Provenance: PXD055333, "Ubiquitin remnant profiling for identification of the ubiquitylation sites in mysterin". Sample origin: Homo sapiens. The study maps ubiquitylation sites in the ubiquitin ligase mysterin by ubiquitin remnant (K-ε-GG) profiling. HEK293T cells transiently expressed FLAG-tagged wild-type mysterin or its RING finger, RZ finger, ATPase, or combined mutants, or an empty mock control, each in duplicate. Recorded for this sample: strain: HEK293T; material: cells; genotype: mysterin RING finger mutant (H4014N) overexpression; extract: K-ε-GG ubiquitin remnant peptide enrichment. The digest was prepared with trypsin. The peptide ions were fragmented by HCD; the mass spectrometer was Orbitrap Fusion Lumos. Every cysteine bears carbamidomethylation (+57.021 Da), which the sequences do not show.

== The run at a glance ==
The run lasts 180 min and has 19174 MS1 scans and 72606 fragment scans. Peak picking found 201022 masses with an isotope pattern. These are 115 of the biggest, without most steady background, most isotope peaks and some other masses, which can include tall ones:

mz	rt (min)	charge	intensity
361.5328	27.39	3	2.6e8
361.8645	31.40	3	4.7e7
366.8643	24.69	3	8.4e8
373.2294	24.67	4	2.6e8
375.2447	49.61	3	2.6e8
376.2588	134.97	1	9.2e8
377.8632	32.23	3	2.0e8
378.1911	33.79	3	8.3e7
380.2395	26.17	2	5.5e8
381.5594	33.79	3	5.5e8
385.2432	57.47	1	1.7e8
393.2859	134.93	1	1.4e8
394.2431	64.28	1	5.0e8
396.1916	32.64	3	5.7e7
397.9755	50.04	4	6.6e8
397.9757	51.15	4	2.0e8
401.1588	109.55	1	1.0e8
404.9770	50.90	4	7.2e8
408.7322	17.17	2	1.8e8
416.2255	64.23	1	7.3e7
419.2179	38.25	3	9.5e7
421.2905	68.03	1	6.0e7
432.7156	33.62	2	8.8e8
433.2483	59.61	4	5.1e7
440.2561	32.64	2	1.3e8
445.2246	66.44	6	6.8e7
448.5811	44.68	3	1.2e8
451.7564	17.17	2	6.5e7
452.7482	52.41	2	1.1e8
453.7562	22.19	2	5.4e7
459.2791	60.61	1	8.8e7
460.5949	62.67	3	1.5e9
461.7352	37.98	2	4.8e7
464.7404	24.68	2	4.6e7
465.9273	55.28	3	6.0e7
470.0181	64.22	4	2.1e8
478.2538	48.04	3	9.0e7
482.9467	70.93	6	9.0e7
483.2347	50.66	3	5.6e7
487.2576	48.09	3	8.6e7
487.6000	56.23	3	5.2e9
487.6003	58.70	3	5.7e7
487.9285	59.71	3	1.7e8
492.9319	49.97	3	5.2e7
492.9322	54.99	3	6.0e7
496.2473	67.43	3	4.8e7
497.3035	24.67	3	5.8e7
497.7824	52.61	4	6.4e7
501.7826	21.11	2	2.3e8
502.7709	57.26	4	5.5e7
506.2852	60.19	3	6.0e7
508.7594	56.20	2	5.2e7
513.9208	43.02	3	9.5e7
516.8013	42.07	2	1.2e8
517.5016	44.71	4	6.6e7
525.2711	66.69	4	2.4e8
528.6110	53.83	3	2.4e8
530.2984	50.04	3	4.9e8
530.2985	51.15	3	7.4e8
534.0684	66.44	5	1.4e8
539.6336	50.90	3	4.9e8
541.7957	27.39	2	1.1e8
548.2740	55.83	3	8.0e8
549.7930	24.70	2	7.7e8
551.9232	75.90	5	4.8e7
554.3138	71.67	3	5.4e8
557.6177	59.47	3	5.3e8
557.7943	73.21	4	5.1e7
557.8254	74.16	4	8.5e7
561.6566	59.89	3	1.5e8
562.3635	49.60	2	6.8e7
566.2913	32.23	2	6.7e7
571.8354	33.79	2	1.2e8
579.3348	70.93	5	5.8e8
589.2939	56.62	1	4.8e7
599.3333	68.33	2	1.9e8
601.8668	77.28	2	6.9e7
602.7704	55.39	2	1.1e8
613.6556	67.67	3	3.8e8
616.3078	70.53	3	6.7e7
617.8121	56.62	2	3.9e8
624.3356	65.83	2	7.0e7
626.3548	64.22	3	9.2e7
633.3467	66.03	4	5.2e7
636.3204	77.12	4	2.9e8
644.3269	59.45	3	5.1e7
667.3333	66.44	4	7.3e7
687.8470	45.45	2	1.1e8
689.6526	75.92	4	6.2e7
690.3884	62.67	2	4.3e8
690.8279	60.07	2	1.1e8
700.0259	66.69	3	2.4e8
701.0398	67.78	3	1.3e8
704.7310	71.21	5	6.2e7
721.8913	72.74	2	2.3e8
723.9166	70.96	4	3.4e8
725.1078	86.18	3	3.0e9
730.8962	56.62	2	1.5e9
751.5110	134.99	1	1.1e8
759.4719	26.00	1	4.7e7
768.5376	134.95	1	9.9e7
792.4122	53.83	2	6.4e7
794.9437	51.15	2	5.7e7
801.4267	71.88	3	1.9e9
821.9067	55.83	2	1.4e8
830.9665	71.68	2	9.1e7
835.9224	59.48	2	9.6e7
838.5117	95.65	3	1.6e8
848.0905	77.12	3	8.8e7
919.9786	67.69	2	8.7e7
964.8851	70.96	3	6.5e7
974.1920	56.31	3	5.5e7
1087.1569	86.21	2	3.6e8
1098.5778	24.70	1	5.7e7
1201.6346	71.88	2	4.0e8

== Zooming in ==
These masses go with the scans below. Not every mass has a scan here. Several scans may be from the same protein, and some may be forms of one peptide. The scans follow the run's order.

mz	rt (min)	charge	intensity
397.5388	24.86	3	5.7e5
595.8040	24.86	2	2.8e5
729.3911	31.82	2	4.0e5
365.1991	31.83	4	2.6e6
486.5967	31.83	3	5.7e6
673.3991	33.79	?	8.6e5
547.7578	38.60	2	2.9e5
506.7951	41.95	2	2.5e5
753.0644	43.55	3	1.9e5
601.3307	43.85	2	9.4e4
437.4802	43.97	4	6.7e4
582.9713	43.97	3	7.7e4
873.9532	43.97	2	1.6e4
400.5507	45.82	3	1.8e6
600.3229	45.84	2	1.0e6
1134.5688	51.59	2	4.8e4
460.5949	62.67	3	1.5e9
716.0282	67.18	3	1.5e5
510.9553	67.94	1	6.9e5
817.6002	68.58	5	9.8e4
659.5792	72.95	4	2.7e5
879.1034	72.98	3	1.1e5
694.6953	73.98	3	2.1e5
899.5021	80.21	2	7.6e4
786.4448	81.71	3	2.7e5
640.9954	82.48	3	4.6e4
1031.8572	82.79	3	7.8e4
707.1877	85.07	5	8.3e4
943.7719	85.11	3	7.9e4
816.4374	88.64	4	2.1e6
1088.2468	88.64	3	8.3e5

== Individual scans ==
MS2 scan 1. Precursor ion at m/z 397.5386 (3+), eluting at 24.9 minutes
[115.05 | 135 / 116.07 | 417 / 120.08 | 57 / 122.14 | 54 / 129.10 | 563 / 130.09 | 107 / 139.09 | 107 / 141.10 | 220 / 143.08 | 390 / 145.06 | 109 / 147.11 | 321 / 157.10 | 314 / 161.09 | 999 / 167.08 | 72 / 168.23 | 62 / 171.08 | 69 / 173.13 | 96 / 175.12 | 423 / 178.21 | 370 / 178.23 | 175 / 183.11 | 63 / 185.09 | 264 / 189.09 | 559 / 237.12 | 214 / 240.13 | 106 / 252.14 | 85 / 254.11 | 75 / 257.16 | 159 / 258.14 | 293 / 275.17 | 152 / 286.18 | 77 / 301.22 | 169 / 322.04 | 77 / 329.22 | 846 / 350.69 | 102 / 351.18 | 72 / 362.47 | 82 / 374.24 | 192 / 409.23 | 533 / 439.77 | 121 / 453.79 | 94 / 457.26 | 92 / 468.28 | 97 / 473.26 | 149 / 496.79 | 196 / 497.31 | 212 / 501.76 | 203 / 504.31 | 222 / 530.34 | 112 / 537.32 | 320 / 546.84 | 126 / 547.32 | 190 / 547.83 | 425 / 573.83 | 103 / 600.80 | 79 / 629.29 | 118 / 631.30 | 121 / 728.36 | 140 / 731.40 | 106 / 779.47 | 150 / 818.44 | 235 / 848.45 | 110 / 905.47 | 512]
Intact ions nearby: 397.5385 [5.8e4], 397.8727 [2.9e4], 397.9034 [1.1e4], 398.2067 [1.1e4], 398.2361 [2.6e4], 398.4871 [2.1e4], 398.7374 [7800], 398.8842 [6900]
Fragment assignments: 129.10 y1-H2O, 130.09 y1-NH3, 147.11 y1, 161.09 a2, 171.08 b2-H2O, 189.09 b2, 257.16 y2-H2O, 258.14 a3, 275.17 y2, 374.24 y3, 501.76 y8 2+, 728.36 int PSSDK[GG]V, 731.40 y5, 818.44 y6, 905.47 y7
Suggested sequence: TSPSSDK[GG]VQK, confident, 99%
Protein: Vitamin K-dependent gamma-carboxylase (GGCX, P38435)

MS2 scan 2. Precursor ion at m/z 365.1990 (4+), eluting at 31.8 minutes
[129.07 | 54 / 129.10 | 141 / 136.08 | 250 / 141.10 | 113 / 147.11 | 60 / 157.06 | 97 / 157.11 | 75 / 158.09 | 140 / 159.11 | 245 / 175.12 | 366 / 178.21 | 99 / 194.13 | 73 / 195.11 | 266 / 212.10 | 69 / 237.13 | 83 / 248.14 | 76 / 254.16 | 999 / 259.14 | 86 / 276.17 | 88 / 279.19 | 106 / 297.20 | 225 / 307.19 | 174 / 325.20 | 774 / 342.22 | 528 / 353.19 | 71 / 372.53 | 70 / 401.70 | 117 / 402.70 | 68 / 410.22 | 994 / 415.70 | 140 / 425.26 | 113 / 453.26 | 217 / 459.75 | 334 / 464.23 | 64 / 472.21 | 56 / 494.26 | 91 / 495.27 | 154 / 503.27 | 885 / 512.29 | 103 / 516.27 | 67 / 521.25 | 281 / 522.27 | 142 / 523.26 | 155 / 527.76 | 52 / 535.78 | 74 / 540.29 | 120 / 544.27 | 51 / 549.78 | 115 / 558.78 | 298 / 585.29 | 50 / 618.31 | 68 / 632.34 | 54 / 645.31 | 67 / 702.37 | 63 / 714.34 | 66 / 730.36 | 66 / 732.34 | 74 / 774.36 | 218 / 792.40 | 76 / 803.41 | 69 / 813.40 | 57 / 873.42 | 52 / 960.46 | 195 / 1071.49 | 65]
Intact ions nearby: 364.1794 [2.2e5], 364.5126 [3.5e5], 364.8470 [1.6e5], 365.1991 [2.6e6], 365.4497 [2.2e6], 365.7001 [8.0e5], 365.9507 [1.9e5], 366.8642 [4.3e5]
Fragment assignments: 157.11 y1-H2O, 158.09 y1-NH3, 175.12 y1, 237.13 b2-NH3, 254.16 b2, 259.14 y2-NH3, 276.17 y2, 297.20 a3, 307.19 b3-H2O, 325.20 b3, 353.19 y6 2+, 401.70 y7-NH3 2+, 410.22 y7 2+, 425.26 a4, 453.26 b4, 459.75 y8 2+, 464.23 y4, 494.26 y9-H2O 2+, 503.27 y9 2+, 512.29 a5, 521.25 y5, 523.26 b5-NH3, 540.29 b5, 558.78 y10-NH3 2+
Suggested sequence: RPAQSVNR[Dimethyl]GGMTR, fairly confident, 90%
Protein: THO complex subunit 4 (ALYREF, Q86V81)

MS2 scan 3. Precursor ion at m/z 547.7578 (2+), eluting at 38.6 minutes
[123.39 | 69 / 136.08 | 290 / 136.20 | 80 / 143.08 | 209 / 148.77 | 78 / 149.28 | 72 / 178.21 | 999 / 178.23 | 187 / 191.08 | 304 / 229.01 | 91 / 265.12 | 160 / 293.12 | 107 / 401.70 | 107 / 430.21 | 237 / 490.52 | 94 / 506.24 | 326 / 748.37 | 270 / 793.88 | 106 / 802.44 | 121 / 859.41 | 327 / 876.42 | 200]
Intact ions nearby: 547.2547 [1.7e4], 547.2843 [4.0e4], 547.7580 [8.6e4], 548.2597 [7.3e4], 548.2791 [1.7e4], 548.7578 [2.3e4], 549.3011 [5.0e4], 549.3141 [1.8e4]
Fragment assignments: none
Suggested sequence: no confident match

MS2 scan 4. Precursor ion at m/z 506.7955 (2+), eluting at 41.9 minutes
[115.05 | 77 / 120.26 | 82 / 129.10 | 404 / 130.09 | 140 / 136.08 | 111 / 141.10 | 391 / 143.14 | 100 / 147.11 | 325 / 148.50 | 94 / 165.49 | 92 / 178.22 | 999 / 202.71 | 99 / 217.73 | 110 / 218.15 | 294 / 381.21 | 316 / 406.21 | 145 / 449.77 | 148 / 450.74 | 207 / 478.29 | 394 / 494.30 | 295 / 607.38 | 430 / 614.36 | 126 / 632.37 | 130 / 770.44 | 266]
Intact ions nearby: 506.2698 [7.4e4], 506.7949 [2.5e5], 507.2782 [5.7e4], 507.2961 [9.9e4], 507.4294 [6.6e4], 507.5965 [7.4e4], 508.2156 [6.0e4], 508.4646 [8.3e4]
Fragment assignments: 129.10 y1-H2O, 130.09 y1-NH3, 136.08 imm Y, 147.11 y1, 218.15 y2, 381.21 y3, 406.21 b2, 494.30 y4, 607.38 y5, 614.36 b4-H2O, 632.37 b4, 770.44 y6
Suggested sequence: K[GG]YIIYAK, confident, 99%
Protein: DNA replication licensing factor MCM2 (MCM2, P49736)

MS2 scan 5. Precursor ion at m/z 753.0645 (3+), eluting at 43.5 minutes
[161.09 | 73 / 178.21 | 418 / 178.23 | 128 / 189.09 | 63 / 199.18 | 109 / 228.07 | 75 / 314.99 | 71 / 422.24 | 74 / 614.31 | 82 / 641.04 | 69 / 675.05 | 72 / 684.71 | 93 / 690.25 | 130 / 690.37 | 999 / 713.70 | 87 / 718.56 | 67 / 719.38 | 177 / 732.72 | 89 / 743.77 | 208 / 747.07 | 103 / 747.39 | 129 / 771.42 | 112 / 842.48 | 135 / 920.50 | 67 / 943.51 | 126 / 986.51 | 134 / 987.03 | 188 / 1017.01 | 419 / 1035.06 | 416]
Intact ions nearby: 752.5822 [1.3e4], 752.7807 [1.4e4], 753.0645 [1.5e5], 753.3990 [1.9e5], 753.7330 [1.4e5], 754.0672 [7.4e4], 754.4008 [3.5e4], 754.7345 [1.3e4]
Fragment assignments: 161.09 a2, 189.09 b2, 614.31 int PSSDKV, 690.37 y18 3+, 719.38 y19 3+, 747.07 precursor-H2O 3+, 747.39 precursor-NH3 3+, 771.42 y7, 842.48 y8, 986.51 y17 2+, 1035.06 y18 2+
Suggested sequence: TSPSSDKVQKDK[GG]AELISGPR, doubtful, 20%; TSPSSDKVQK[GG]DKAELISGPR, doubtful, 20%; TSPSSDK[GG]VQKDKAELISGPR, doubtful, 15%; another sequence or form, tentative, 45%
Same sequence; the site is what is uncertain.
Protein: Vitamin K-dependent gamma-carboxylase (GGCX, P38435), if the peptide is right

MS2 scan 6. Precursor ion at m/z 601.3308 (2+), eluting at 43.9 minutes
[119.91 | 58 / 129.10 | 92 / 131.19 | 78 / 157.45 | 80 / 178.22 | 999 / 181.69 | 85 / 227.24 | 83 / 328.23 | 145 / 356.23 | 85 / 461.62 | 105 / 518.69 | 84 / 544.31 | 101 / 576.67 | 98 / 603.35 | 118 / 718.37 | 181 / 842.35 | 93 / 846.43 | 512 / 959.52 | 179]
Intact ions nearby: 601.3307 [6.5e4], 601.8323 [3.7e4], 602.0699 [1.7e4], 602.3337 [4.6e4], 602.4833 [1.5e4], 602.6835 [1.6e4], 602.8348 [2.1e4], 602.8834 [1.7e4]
Fragment assignments: 328.23 a2, 356.23 b2, 603.35 y5, 718.37 y6, 846.43 y7, 959.52 y8
Suggested sequence: K[GG]LQDSVLER, confident, 99%
Protein: Golgi phosphoprotein 3-like (GOLPH3L, Q9H4A5)

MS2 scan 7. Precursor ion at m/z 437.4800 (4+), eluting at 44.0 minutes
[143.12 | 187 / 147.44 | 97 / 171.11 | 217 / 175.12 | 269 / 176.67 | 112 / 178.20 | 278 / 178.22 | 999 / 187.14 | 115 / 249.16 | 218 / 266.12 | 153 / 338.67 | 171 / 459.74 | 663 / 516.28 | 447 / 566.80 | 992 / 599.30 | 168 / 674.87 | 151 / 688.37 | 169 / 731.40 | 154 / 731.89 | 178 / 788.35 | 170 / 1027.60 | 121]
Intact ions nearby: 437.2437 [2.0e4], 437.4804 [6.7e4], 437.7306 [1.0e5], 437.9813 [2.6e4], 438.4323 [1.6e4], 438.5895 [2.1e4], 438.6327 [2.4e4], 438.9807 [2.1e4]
Fragment assignments: 143.12 a2, 171.11 b2, 175.12 y1, 338.67 y5 2+, 459.74 y7 2+, 516.28 y8 2+, 566.80 y9 2+, 731.40 y11 2+, 788.35 y6-NH3
Suggested sequence: VADSK[GG]TLLESERER, confident, 99%
Protein: Ribonuclease H2 subunit A (RNASEH2A, O75792)

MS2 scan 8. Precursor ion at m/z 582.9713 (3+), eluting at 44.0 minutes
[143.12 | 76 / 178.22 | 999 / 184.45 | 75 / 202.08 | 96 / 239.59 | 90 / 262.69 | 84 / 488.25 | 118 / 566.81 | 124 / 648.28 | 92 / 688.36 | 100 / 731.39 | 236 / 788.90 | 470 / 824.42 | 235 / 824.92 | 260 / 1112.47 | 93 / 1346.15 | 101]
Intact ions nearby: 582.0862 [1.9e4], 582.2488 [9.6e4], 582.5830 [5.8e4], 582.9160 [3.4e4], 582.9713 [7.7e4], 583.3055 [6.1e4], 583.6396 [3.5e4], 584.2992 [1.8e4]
Fragment assignments: 143.12 a2, 566.81 y9 2+, 731.39 y11 2+, 788.90 y12 2+, 824.42 y13 2+, 824.92 y13 2+ M+1
Suggested sequence: VADSK[GG]TLLESERER, fairly confident, 90%
Protein: Ribonuclease H2 subunit A (RNASEH2A, O75792)

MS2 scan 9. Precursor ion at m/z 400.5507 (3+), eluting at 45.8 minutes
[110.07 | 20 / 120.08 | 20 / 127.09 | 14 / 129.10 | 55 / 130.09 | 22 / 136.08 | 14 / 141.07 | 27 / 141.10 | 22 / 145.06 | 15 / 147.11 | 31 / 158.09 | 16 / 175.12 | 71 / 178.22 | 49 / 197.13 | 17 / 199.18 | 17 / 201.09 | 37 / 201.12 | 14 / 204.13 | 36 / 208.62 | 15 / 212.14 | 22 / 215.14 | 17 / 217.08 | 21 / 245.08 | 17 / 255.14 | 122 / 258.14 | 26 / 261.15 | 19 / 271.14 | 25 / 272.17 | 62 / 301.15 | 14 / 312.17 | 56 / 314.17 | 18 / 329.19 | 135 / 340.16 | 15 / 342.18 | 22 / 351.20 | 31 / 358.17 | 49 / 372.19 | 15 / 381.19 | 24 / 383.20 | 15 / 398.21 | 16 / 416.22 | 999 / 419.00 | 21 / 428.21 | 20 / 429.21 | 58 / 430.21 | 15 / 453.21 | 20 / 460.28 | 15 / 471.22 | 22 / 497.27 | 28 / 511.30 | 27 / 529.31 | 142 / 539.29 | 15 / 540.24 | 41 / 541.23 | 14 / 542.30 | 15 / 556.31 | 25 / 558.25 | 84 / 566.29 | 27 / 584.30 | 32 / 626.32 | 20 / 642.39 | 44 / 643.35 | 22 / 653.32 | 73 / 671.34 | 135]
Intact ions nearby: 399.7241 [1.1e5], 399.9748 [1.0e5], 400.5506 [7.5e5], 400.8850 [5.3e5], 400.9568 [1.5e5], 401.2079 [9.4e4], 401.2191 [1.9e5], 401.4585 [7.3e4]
Fragment assignments: 145.06 int SG, 158.09 y1-NH3, 175.12 y1, 201.09 int AE, 201.12 int IS, 208.62 y4 2+, 255.14 y2-NH3, 258.14 int ISG, 272.17 y2, 312.17 y3-NH3, 329.19 y3, 340.16 b2-H2O, 358.17 b2, 416.22 y4, 429.21 b3, 511.30 y5-H2O, 529.31 y5, 540.24 b4-H2O, 541.23 b4-NH3, 556.31 int K[GG]AEL, 558.25 b4, 642.39 y6, 653.32 b5-H2O, 671.34 b5
Suggested sequence: DK[GG]AELISGPR, confident, 99%
Protein: Vitamin K-dependent gamma-carboxylase (GGCX, P38435)

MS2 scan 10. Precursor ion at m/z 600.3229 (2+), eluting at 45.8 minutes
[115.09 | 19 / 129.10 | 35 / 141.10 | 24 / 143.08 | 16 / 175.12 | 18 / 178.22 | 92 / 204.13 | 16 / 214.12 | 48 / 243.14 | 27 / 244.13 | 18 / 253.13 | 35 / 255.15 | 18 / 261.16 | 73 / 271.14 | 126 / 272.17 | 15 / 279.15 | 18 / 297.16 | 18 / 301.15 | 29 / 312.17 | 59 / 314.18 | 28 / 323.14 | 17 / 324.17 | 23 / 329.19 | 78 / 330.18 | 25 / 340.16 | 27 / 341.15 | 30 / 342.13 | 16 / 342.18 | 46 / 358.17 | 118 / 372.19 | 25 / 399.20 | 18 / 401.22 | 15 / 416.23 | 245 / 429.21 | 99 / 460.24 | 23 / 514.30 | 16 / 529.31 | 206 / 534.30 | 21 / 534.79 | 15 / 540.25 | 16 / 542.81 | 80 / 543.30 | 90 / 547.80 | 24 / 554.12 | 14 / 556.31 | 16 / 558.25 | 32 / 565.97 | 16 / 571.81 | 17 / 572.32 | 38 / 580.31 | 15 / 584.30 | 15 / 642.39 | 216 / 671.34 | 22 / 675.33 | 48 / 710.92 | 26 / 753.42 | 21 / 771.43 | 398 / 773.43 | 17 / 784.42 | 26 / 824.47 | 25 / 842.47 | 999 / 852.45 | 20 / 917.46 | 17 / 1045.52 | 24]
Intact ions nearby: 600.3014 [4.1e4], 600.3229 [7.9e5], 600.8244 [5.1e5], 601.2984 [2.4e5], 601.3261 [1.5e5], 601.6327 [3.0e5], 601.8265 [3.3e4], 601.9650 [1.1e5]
Same neutral mass as scan 9, at another charge and at about the same time. Recurring here: scan 9's b4, b5, y1, y2, y3, y4, y5 and y6.
Fragment assignments: 175.12 y1, 255.15 y2-NH3, 272.17 y2, 312.17 y3-NH3, 314.18 int K[GG]A, 329.19 y3, 330.18 a2, 340.16 b2-H2O, 341.15 b2-NH3, 358.17 b2, 399.20 y4-NH3, 401.22 a3, 416.23 y4, 429.21 b3, 529.31 y5, 534.30 y9-NH3 2+, 542.81 y9 2+, 556.31 int K[GG]AEL, 558.25 b4, 642.39 y6, 671.34 b5, 753.42 y7-H2O, 771.43 y7, 784.42 b6, 842.47 y8
Suggested sequence: DK[GG]AELISGPR, confident, 99%
Protein: Vitamin K-dependent gamma-carboxylase (GGCX, P38435)

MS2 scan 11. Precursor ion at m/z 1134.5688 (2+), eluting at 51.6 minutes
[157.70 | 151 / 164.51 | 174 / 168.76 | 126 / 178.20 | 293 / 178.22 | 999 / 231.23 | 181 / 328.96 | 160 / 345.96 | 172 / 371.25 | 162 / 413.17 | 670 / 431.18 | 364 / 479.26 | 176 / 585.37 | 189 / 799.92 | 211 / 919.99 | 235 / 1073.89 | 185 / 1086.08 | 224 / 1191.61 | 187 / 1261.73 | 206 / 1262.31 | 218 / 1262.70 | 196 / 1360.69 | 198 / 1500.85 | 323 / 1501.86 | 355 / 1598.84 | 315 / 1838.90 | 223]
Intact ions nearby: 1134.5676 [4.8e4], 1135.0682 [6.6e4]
Fragment assignments: none
Suggested sequence: no peptide assigned

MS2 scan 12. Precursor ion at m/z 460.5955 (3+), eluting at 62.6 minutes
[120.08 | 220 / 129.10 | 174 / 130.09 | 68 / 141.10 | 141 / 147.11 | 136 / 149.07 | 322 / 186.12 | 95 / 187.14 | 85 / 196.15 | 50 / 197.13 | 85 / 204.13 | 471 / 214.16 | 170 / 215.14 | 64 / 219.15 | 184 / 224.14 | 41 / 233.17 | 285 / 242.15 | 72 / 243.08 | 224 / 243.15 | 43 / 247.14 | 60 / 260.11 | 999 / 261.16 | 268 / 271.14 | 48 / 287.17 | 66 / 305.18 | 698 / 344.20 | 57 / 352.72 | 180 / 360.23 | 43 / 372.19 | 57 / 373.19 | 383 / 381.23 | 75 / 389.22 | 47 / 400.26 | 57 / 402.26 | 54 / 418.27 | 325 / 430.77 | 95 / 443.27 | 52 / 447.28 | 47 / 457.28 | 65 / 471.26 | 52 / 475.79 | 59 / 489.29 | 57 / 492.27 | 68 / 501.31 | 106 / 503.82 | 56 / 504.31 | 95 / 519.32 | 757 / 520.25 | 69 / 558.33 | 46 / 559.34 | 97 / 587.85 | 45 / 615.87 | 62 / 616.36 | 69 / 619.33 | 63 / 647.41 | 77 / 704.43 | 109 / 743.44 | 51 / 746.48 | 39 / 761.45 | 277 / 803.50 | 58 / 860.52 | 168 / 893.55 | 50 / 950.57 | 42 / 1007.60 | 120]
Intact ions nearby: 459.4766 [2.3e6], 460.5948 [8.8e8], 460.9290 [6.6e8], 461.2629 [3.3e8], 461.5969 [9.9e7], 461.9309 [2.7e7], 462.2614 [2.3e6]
Fragment assignments: 120.08 imm F, 129.10 y1-H2O, 130.09 y1-NH3, 147.11 y1, 186.12 y2-H2O, 204.13 y2, 287.17 y3-H2O, 305.18 y3, 360.23 int IFV, 373.19 int MQI, 389.22 int QIF, 400.26 y4-H2O, 418.27 y4, 447.28 y8 2+, 501.31 y5-H2O, 503.82 y9 2+, 519.32 y5, 559.34 y10-NH3 2+, 647.41 y6, 746.48 y7, 893.55 y8
Suggested sequence: GGMQIFVKTLTGK, confident, 99%
Protein: Polyubiquitin-C (UBC, P0CG48) (or a close relative)

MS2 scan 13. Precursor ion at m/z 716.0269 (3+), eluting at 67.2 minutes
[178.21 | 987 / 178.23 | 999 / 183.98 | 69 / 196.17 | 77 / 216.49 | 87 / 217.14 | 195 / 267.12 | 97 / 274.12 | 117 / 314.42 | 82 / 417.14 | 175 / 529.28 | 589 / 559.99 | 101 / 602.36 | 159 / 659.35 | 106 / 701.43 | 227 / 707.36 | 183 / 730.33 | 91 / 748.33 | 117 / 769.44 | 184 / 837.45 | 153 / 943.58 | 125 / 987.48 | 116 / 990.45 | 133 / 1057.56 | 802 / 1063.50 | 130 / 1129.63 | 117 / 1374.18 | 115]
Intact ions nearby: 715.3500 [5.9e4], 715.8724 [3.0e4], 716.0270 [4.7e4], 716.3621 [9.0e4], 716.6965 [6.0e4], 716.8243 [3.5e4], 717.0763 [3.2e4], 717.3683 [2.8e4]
Fragment assignments: 529.28 y8 2+, 730.33 b7-H2O, 748.33 b7, 990.45 b9, 1057.56 y8
Suggested sequence: FGAQQDTIEVPEK[GG]DLVDK, doubtful, 35%; FGAQQDTIEVPEKDLVDK[GG], doubtful, 25%; another sequence or form, tentative, 40%
Same sequence; the site is what is uncertain.
Protein: DNA replication licensing factor MCM2 (MCM2, P49736), if the peptide is right

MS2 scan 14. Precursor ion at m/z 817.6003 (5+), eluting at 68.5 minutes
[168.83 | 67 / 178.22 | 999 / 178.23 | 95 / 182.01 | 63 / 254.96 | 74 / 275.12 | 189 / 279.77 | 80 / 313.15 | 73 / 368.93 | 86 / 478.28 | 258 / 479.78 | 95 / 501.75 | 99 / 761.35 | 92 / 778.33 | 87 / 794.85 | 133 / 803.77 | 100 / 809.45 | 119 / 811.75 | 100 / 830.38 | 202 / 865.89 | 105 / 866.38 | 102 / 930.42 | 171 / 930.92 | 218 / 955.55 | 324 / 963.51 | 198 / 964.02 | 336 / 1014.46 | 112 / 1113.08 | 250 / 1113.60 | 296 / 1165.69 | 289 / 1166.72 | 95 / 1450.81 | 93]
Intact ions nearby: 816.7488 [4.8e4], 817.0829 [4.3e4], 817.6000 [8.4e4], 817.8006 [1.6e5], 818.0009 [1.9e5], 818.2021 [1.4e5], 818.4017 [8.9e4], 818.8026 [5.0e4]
Fragment assignments: 275.12 b2, 313.15 int PNT, 478.28 y7 2+, 794.85 b15 2+, 809.45 int PQEVLK[GG], 830.38 b7, 865.89 b17 2+, 930.42 b18 2+, 930.92 b18 2+ M+1, 955.55 y7, 963.51 y16 2+, 964.02 y16 2+ M+1, 1014.46 b20 2+, 1113.08 y19 2+, 1165.69 y9, 1450.81 y12
Suggested sequence: HHPSNKEEEGLAN[Deamidated]GSAAEPAMPNTYGVEPLPQEVLK[GG]K, tentative, 60%; HHPSN[Deamidated]KEEEGLANGSAAEPAMPNTYGVEPLPQEVLK[GG]K, doubtful, 30%
Protein: DNA replication licensing factor MCM2 (MCM2, P49736)

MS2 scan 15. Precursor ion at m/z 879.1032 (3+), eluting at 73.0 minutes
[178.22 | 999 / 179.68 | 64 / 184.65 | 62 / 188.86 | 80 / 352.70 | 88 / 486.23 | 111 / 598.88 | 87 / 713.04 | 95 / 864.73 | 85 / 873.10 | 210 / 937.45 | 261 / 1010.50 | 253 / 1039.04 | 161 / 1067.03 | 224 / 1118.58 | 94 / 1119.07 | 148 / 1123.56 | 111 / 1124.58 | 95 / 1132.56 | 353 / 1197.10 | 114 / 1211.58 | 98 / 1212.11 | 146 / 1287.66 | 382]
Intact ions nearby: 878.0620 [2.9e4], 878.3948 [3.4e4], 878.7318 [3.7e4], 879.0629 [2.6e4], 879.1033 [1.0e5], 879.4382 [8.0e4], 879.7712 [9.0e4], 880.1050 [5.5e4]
Fragment assignments: 486.23 b4-NH3, 873.10 precursor-H2O 3+, 1010.50 y16 2+, 1067.03 y17 2+, 1123.56 y18 2+, 1197.10 y19 2+, 1211.58 b10, 1287.66 y10
Suggested sequence: QNFLLFDMTTHPVTNTTEK[GG]QR, fairly confident, 90%
Protein: Golgi phosphoprotein 3-like (GOLPH3L, Q9H4A5)

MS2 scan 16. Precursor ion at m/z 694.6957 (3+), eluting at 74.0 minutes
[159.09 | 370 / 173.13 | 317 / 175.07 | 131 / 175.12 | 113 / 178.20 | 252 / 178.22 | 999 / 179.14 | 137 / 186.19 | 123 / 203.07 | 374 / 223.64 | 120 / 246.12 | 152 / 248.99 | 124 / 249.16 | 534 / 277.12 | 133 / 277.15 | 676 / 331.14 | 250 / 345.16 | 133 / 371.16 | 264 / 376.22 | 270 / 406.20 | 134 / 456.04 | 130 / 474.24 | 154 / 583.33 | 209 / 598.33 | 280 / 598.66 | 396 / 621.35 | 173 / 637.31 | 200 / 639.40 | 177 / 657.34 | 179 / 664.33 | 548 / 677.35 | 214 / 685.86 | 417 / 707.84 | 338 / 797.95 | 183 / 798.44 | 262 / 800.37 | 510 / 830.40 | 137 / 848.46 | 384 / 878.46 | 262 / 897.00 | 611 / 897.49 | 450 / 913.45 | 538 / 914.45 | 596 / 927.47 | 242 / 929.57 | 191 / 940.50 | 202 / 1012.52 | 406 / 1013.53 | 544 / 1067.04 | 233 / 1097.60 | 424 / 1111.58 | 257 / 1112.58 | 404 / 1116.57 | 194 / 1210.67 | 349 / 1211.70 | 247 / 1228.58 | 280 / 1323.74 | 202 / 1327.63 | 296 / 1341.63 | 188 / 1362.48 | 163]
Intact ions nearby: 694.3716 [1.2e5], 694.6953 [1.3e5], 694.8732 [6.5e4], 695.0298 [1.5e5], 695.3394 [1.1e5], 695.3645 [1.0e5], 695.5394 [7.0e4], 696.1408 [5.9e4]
Fragment assignments: 175.07 a2, 203.07 b2, 598.33 y15 3+, 598.66 y15 3+ M+1, 639.40 y4, 797.95 y13 2+, 798.44 y13 2+ M+1, 848.46 y14 2+, 897.00 y15 2+, 940.50 y16 2+, 1097.60 y8, 1210.67 y9, 1323.74 y10
Suggested sequence: SDSPTGDVLLDETLK[GG]HIK, fairly confident, 85%; another sequence or form, doubtful, 15%
Protein: Golgi phosphoprotein 3-like (GOLPH3L, Q9H4A5)
Apparently also in the isolation window: YLVVLYYNANR (2+), giving 175.12 y1, 277.15 b2, 376.22 b3, 474.24 y4, 637.31 y5, 913.45 y7, 1012.52 y8, 1111.58 y9

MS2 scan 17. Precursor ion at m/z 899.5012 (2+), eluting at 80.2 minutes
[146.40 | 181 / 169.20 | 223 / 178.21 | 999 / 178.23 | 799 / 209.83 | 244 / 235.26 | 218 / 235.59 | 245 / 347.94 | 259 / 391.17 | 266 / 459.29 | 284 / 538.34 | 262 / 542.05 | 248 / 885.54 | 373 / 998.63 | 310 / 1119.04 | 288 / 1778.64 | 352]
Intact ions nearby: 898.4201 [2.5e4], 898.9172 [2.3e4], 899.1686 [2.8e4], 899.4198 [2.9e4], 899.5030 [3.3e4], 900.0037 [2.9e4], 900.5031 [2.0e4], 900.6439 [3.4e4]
Fragment assignments: 459.29 y4, 885.54 y8, 998.63 y9
Suggested sequence: DAIEEK[GG]IIIAEVVNK, tentative, 60%; another sequence or form, tentative, 40%
Protein: Unconventional myosin-Ib (MYO1B, O43795), if the peptide is right

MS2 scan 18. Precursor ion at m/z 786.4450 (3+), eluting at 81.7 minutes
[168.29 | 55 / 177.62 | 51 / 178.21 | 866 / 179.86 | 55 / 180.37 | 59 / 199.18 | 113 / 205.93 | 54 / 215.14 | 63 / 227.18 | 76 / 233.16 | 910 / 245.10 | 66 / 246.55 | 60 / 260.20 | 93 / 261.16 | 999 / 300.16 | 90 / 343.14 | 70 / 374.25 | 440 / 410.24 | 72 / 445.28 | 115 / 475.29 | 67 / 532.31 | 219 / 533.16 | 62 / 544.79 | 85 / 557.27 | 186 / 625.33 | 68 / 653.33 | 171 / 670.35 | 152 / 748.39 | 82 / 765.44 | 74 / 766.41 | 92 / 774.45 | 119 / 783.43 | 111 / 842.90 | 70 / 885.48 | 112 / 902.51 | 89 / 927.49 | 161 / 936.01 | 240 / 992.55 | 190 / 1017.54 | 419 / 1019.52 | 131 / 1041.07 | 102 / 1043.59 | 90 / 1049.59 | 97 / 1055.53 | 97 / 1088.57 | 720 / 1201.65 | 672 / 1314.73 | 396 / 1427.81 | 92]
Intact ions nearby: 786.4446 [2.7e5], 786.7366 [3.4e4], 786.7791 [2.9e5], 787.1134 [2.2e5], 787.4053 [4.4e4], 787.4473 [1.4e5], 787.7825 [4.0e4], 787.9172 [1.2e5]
Fragment assignments: 199.18 int LL-CO, 215.14 int LT, 227.18 int LL, 233.16 a2, 260.20 y2, 261.16 b2, 300.16 int LAD, 343.14 int NNN, 374.25 b3, 445.28 y4, 475.29 int FLLT, 532.31 y5, 544.79 y9 2+, 557.27 int ADQK[GG], 774.45 y6, 885.48 y15 2+, 902.51 y7, 927.49 y16-NH3 2+, 936.01 y16 2+, 992.55 y17 2+, 1017.54 y8, 1041.07 b18-NH3 2+, 1043.59 b9, 1049.59 b18 2+, 1088.57 y9, 1201.65 y10, 1314.73 y11, 1427.81 y12
Suggested sequence: IFLLTNNNLLLADQK[GG]SGQIK, confident, 99%
Protein: Unconventional myosin-Ib (MYO1B, O43795)

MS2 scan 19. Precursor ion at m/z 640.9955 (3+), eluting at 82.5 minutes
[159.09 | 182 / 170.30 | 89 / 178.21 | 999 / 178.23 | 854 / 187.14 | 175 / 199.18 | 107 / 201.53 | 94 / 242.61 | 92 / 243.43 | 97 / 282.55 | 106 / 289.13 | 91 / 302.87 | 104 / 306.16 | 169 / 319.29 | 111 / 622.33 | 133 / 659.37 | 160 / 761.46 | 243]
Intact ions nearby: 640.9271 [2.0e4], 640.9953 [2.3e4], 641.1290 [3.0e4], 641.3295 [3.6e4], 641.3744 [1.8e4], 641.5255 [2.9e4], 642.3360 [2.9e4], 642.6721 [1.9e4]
Fragment assignments: 159.09 imm W, 306.16 a2, 622.33 y9 2+, 659.37 y5
Suggested sequence: WFVSTGK[GG]DNLLNAWR, tentative, 55%; another sequence or form, tentative, 45%
Protein: Transducin-like enhancer protein 2 (TLE2, Q04725) (or a close relative), if the peptide is right

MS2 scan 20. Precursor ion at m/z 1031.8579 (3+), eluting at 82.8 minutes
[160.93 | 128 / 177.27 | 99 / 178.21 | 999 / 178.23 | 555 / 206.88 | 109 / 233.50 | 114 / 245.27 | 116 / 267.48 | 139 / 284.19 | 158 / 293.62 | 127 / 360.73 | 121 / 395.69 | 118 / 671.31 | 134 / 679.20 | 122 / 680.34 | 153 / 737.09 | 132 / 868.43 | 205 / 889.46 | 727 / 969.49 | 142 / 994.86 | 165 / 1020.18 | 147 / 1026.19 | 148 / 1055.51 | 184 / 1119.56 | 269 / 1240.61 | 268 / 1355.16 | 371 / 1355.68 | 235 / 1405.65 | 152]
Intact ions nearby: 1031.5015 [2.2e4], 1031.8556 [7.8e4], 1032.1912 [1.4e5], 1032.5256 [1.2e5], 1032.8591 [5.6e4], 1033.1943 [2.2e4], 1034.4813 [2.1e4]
Fragment assignments: 284.19 b3, 680.34 y12 2+, 889.46 y8, 1026.19 precursor-NH3 3+, 1355.16 y22 2+
Suggested sequence: GILTTEK[GG]QNFLLFDMTTHPVTNTTEK, tentative, 60%; another sequence or form, tentative, 40%
Protein: Golgi phosphoprotein 3-like (GOLPH3L, Q9H4A5), if the peptide is right

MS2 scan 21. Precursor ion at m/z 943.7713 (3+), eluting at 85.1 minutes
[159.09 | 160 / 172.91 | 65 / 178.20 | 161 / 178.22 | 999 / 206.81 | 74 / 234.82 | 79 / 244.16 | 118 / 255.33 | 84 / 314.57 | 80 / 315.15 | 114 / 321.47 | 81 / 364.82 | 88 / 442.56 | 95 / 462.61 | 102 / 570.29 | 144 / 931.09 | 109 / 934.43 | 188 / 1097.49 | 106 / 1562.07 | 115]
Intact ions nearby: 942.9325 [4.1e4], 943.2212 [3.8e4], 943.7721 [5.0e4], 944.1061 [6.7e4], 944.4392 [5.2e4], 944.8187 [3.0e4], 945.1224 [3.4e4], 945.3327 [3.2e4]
Fragment assignments: 159.09 imm W, 244.16 y2, 315.15 b2, 570.29 y5, 934.43 y9, 1097.49 y10
Suggested sequence: WQFVEK[GG]LQDLDTDYGSGYPNDPK, tentative, 60%; another sequence or form, tentative, 40%
Protein: Ribonuclease H2 subunit A (RNASEH2A, O75792), if the peptide is right

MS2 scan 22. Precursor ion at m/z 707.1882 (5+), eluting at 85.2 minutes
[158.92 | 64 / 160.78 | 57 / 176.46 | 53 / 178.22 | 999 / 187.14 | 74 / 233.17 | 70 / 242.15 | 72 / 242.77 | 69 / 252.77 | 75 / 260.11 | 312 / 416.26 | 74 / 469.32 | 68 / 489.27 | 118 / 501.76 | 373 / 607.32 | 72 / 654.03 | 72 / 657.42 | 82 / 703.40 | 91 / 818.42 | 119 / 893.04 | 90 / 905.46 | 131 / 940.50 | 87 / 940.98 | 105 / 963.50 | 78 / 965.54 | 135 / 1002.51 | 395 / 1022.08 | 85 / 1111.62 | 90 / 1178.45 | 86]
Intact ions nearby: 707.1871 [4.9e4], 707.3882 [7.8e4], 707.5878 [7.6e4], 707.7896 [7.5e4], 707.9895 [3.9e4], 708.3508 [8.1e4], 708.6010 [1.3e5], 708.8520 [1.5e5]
Fragment assignments: 489.27 y4, 501.76 y9 2+, 703.40 y6, 818.42 y7, 905.46 y8, 1002.51 y9, 1022.08 b18-NH3 2+
Suggested sequence: LRGGMQIFVK[GG]TLTGKTITLEVEPSDTIENVK, doubtful, 35%; LRGGMQIFVKTLTGK[GG]TITLEVEPSDTIENVK, doubtful, 25%; another sequence or form, tentative, 40%
Same sequence; the site is what is uncertain.
Protein: Polyubiquitin-C (UBC, P0CG48) (or a close relative), if the peptide is right

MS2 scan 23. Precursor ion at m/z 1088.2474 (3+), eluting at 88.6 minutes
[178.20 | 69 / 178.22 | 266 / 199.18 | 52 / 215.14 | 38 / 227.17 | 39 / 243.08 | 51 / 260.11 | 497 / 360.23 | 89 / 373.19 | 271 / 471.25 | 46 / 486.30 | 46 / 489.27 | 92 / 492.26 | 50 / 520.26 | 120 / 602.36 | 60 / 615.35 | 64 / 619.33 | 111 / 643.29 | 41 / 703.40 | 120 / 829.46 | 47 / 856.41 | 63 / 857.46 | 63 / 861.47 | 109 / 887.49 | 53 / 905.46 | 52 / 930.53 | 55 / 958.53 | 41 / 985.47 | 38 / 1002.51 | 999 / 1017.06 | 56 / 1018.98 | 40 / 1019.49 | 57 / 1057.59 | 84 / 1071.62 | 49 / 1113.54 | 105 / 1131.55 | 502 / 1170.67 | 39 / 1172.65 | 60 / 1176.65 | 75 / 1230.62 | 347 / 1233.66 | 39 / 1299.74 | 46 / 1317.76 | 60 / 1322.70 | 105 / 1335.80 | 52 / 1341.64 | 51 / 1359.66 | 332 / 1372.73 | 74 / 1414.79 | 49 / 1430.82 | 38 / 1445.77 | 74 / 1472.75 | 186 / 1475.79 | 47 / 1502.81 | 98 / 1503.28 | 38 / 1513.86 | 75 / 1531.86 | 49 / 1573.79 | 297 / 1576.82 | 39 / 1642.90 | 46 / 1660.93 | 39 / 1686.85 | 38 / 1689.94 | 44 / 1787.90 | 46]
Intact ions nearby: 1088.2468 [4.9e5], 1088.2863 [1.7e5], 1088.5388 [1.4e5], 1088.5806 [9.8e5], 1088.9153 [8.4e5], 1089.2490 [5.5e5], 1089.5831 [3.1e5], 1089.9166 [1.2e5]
Fragment assignments: 215.14 int TL, 260.11 int MQ, 360.23 y3, 373.19 int MQI, 471.25 y4-H2O, 489.27 y4, 520.26 int MQIF, 602.36 y5, 643.29 int PSDTIE, 703.40 y6, 861.47 b8, 887.49 b16-NH3 2+, 905.46 y8, 985.47 y9-NH3, 1002.51 y9, 1017.06 b18 2+, 1057.59 b10-H2O, 1113.54 y10-H2O, 1131.55 y10, 1176.65 b11, 1230.62 y11, 1233.66 b12, 1322.70 b24-NH3 2+, 1341.64 y12-H2O, 1359.66 y12, 1472.75 y13, 1475.79 b13, 1573.79 y14, 1686.85 y15, 1689.94 b15, 1787.90 y16
Suggested sequence: GGMQIFVKTLTGK[GG]TITLEVEPSDTIENVK, confident, 99%
Protein: Polyubiquitin-C (UBC, P0CG48) (or a close relative)

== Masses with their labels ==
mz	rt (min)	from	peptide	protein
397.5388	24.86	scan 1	TSPSSDK[GG]VQK	GGCX
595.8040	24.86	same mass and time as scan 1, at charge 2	TSPSSDK[GG]VQK	GGCX
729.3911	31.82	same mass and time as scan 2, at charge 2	RPAQSVNR[Dimethyl]GGMTR	ALYREF
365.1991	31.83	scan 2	RPAQSVNR[Dimethyl]GGMTR	ALYREF
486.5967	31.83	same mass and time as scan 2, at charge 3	RPAQSVNR[Dimethyl]GGMTR	ALYREF
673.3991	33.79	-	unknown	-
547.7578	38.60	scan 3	unknown	-
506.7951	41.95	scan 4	K[GG]YIIYAK	MCM2
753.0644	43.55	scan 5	TSPSSDKVQKDK[GG]AELISGPR (only a guess)	GGCX, if the peptide is right
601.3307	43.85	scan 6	K[GG]LQDSVLER	GOLPH3L
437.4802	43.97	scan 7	VADSK[GG]TLLESERER	RNASEH2A
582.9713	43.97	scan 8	VADSK[GG]TLLESERER	RNASEH2A
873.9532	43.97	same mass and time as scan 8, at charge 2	VADSK[GG]TLLESERER	RNASEH2A
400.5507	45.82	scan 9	DK[GG]AELISGPR	GGCX
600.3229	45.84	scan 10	DK[GG]AELISGPR	GGCX
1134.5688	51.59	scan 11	unknown	-
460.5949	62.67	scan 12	GGMQIFVKTLTGK	UBC (or a close relative)
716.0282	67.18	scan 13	FGAQQDTIEVPEK[GG]DLVDK (only a guess)	MCM2, if the peptide is right
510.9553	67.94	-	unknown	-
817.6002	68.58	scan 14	HHPSNKEEEGLAN[Deamidated]GSAAEPAMPNTYGVEPLPQEVLK[GG]K (uncertain)	MCM2
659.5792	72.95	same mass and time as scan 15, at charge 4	QNFLLFDMTTHPVTNTTEK[GG]QR	GOLPH3L
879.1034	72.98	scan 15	QNFLLFDMTTHPVTNTTEK[GG]QR	GOLPH3L
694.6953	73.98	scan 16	SDSPTGDVLLDETLK[GG]HIK	GOLPH3L
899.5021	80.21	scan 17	DAIEEK[GG]IIIAEVVNK (uncertain)	MYO1B, if the peptide is right
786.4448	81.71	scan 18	IFLLTNNNLLLADQK[GG]SGQIK	MYO1B
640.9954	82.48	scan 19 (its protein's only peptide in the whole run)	WFVSTGK[GG]DNLLNAWR (uncertain)	TLE2 (or a close relative), if the peptide is right (rests on one peptide)
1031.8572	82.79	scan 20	GILTTEK[GG]QNFLLFDMTTHPVTNTTEK (uncertain)	GOLPH3L, if the peptide is right
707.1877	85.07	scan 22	LRGGMQIFVK[GG]TLTGKTITLEVEPSDTIENVK (only a guess)	UBC (or a close relative), if the peptide is right
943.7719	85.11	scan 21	WQFVEK[GG]LQDLDTDYGSGYPNDPK (uncertain)	RNASEH2A, if the peptide is right
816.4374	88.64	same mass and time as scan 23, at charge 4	GGMQIFVKTLTGK[GG]TITLEVEPSDTIENVK	UBC (or a close relative)
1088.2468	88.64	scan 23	GGMQIFVKTLTGK[GG]TITLEVEPSDTIENVK	UBC (or a close relative)

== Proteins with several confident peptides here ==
- Scans 1, 9 and 10: 2 peptides of Vitamin K-dependent gamma-carboxylase (GGCX, P38435). These scans cover residues 10-29 of its 758 residues. Scan 5 may belong here too.
- Scans 4 and 14: 2 peptides of DNA replication licensing factor MCM2 (MCM2, P49736). These scans cover residues 686-728 of its 904 residues. Scan 13 may belong here too.
- Scans 6, 15 and 16: 3 peptides of Golgi phosphoprotein 3-like (GOLPH3L, Q9H4A5). These scans cover residues 110-127, 178-198 and 202-210 of its 285 residues. Scan 20 may belong here too.
- Scans 12 and 23: 2 peptides of Polyubiquitin-C (UBC, P0CG48). These scans cover residues 75-103 of its 685 residues. Each could also come from a close relative. Scan 22 may belong here too.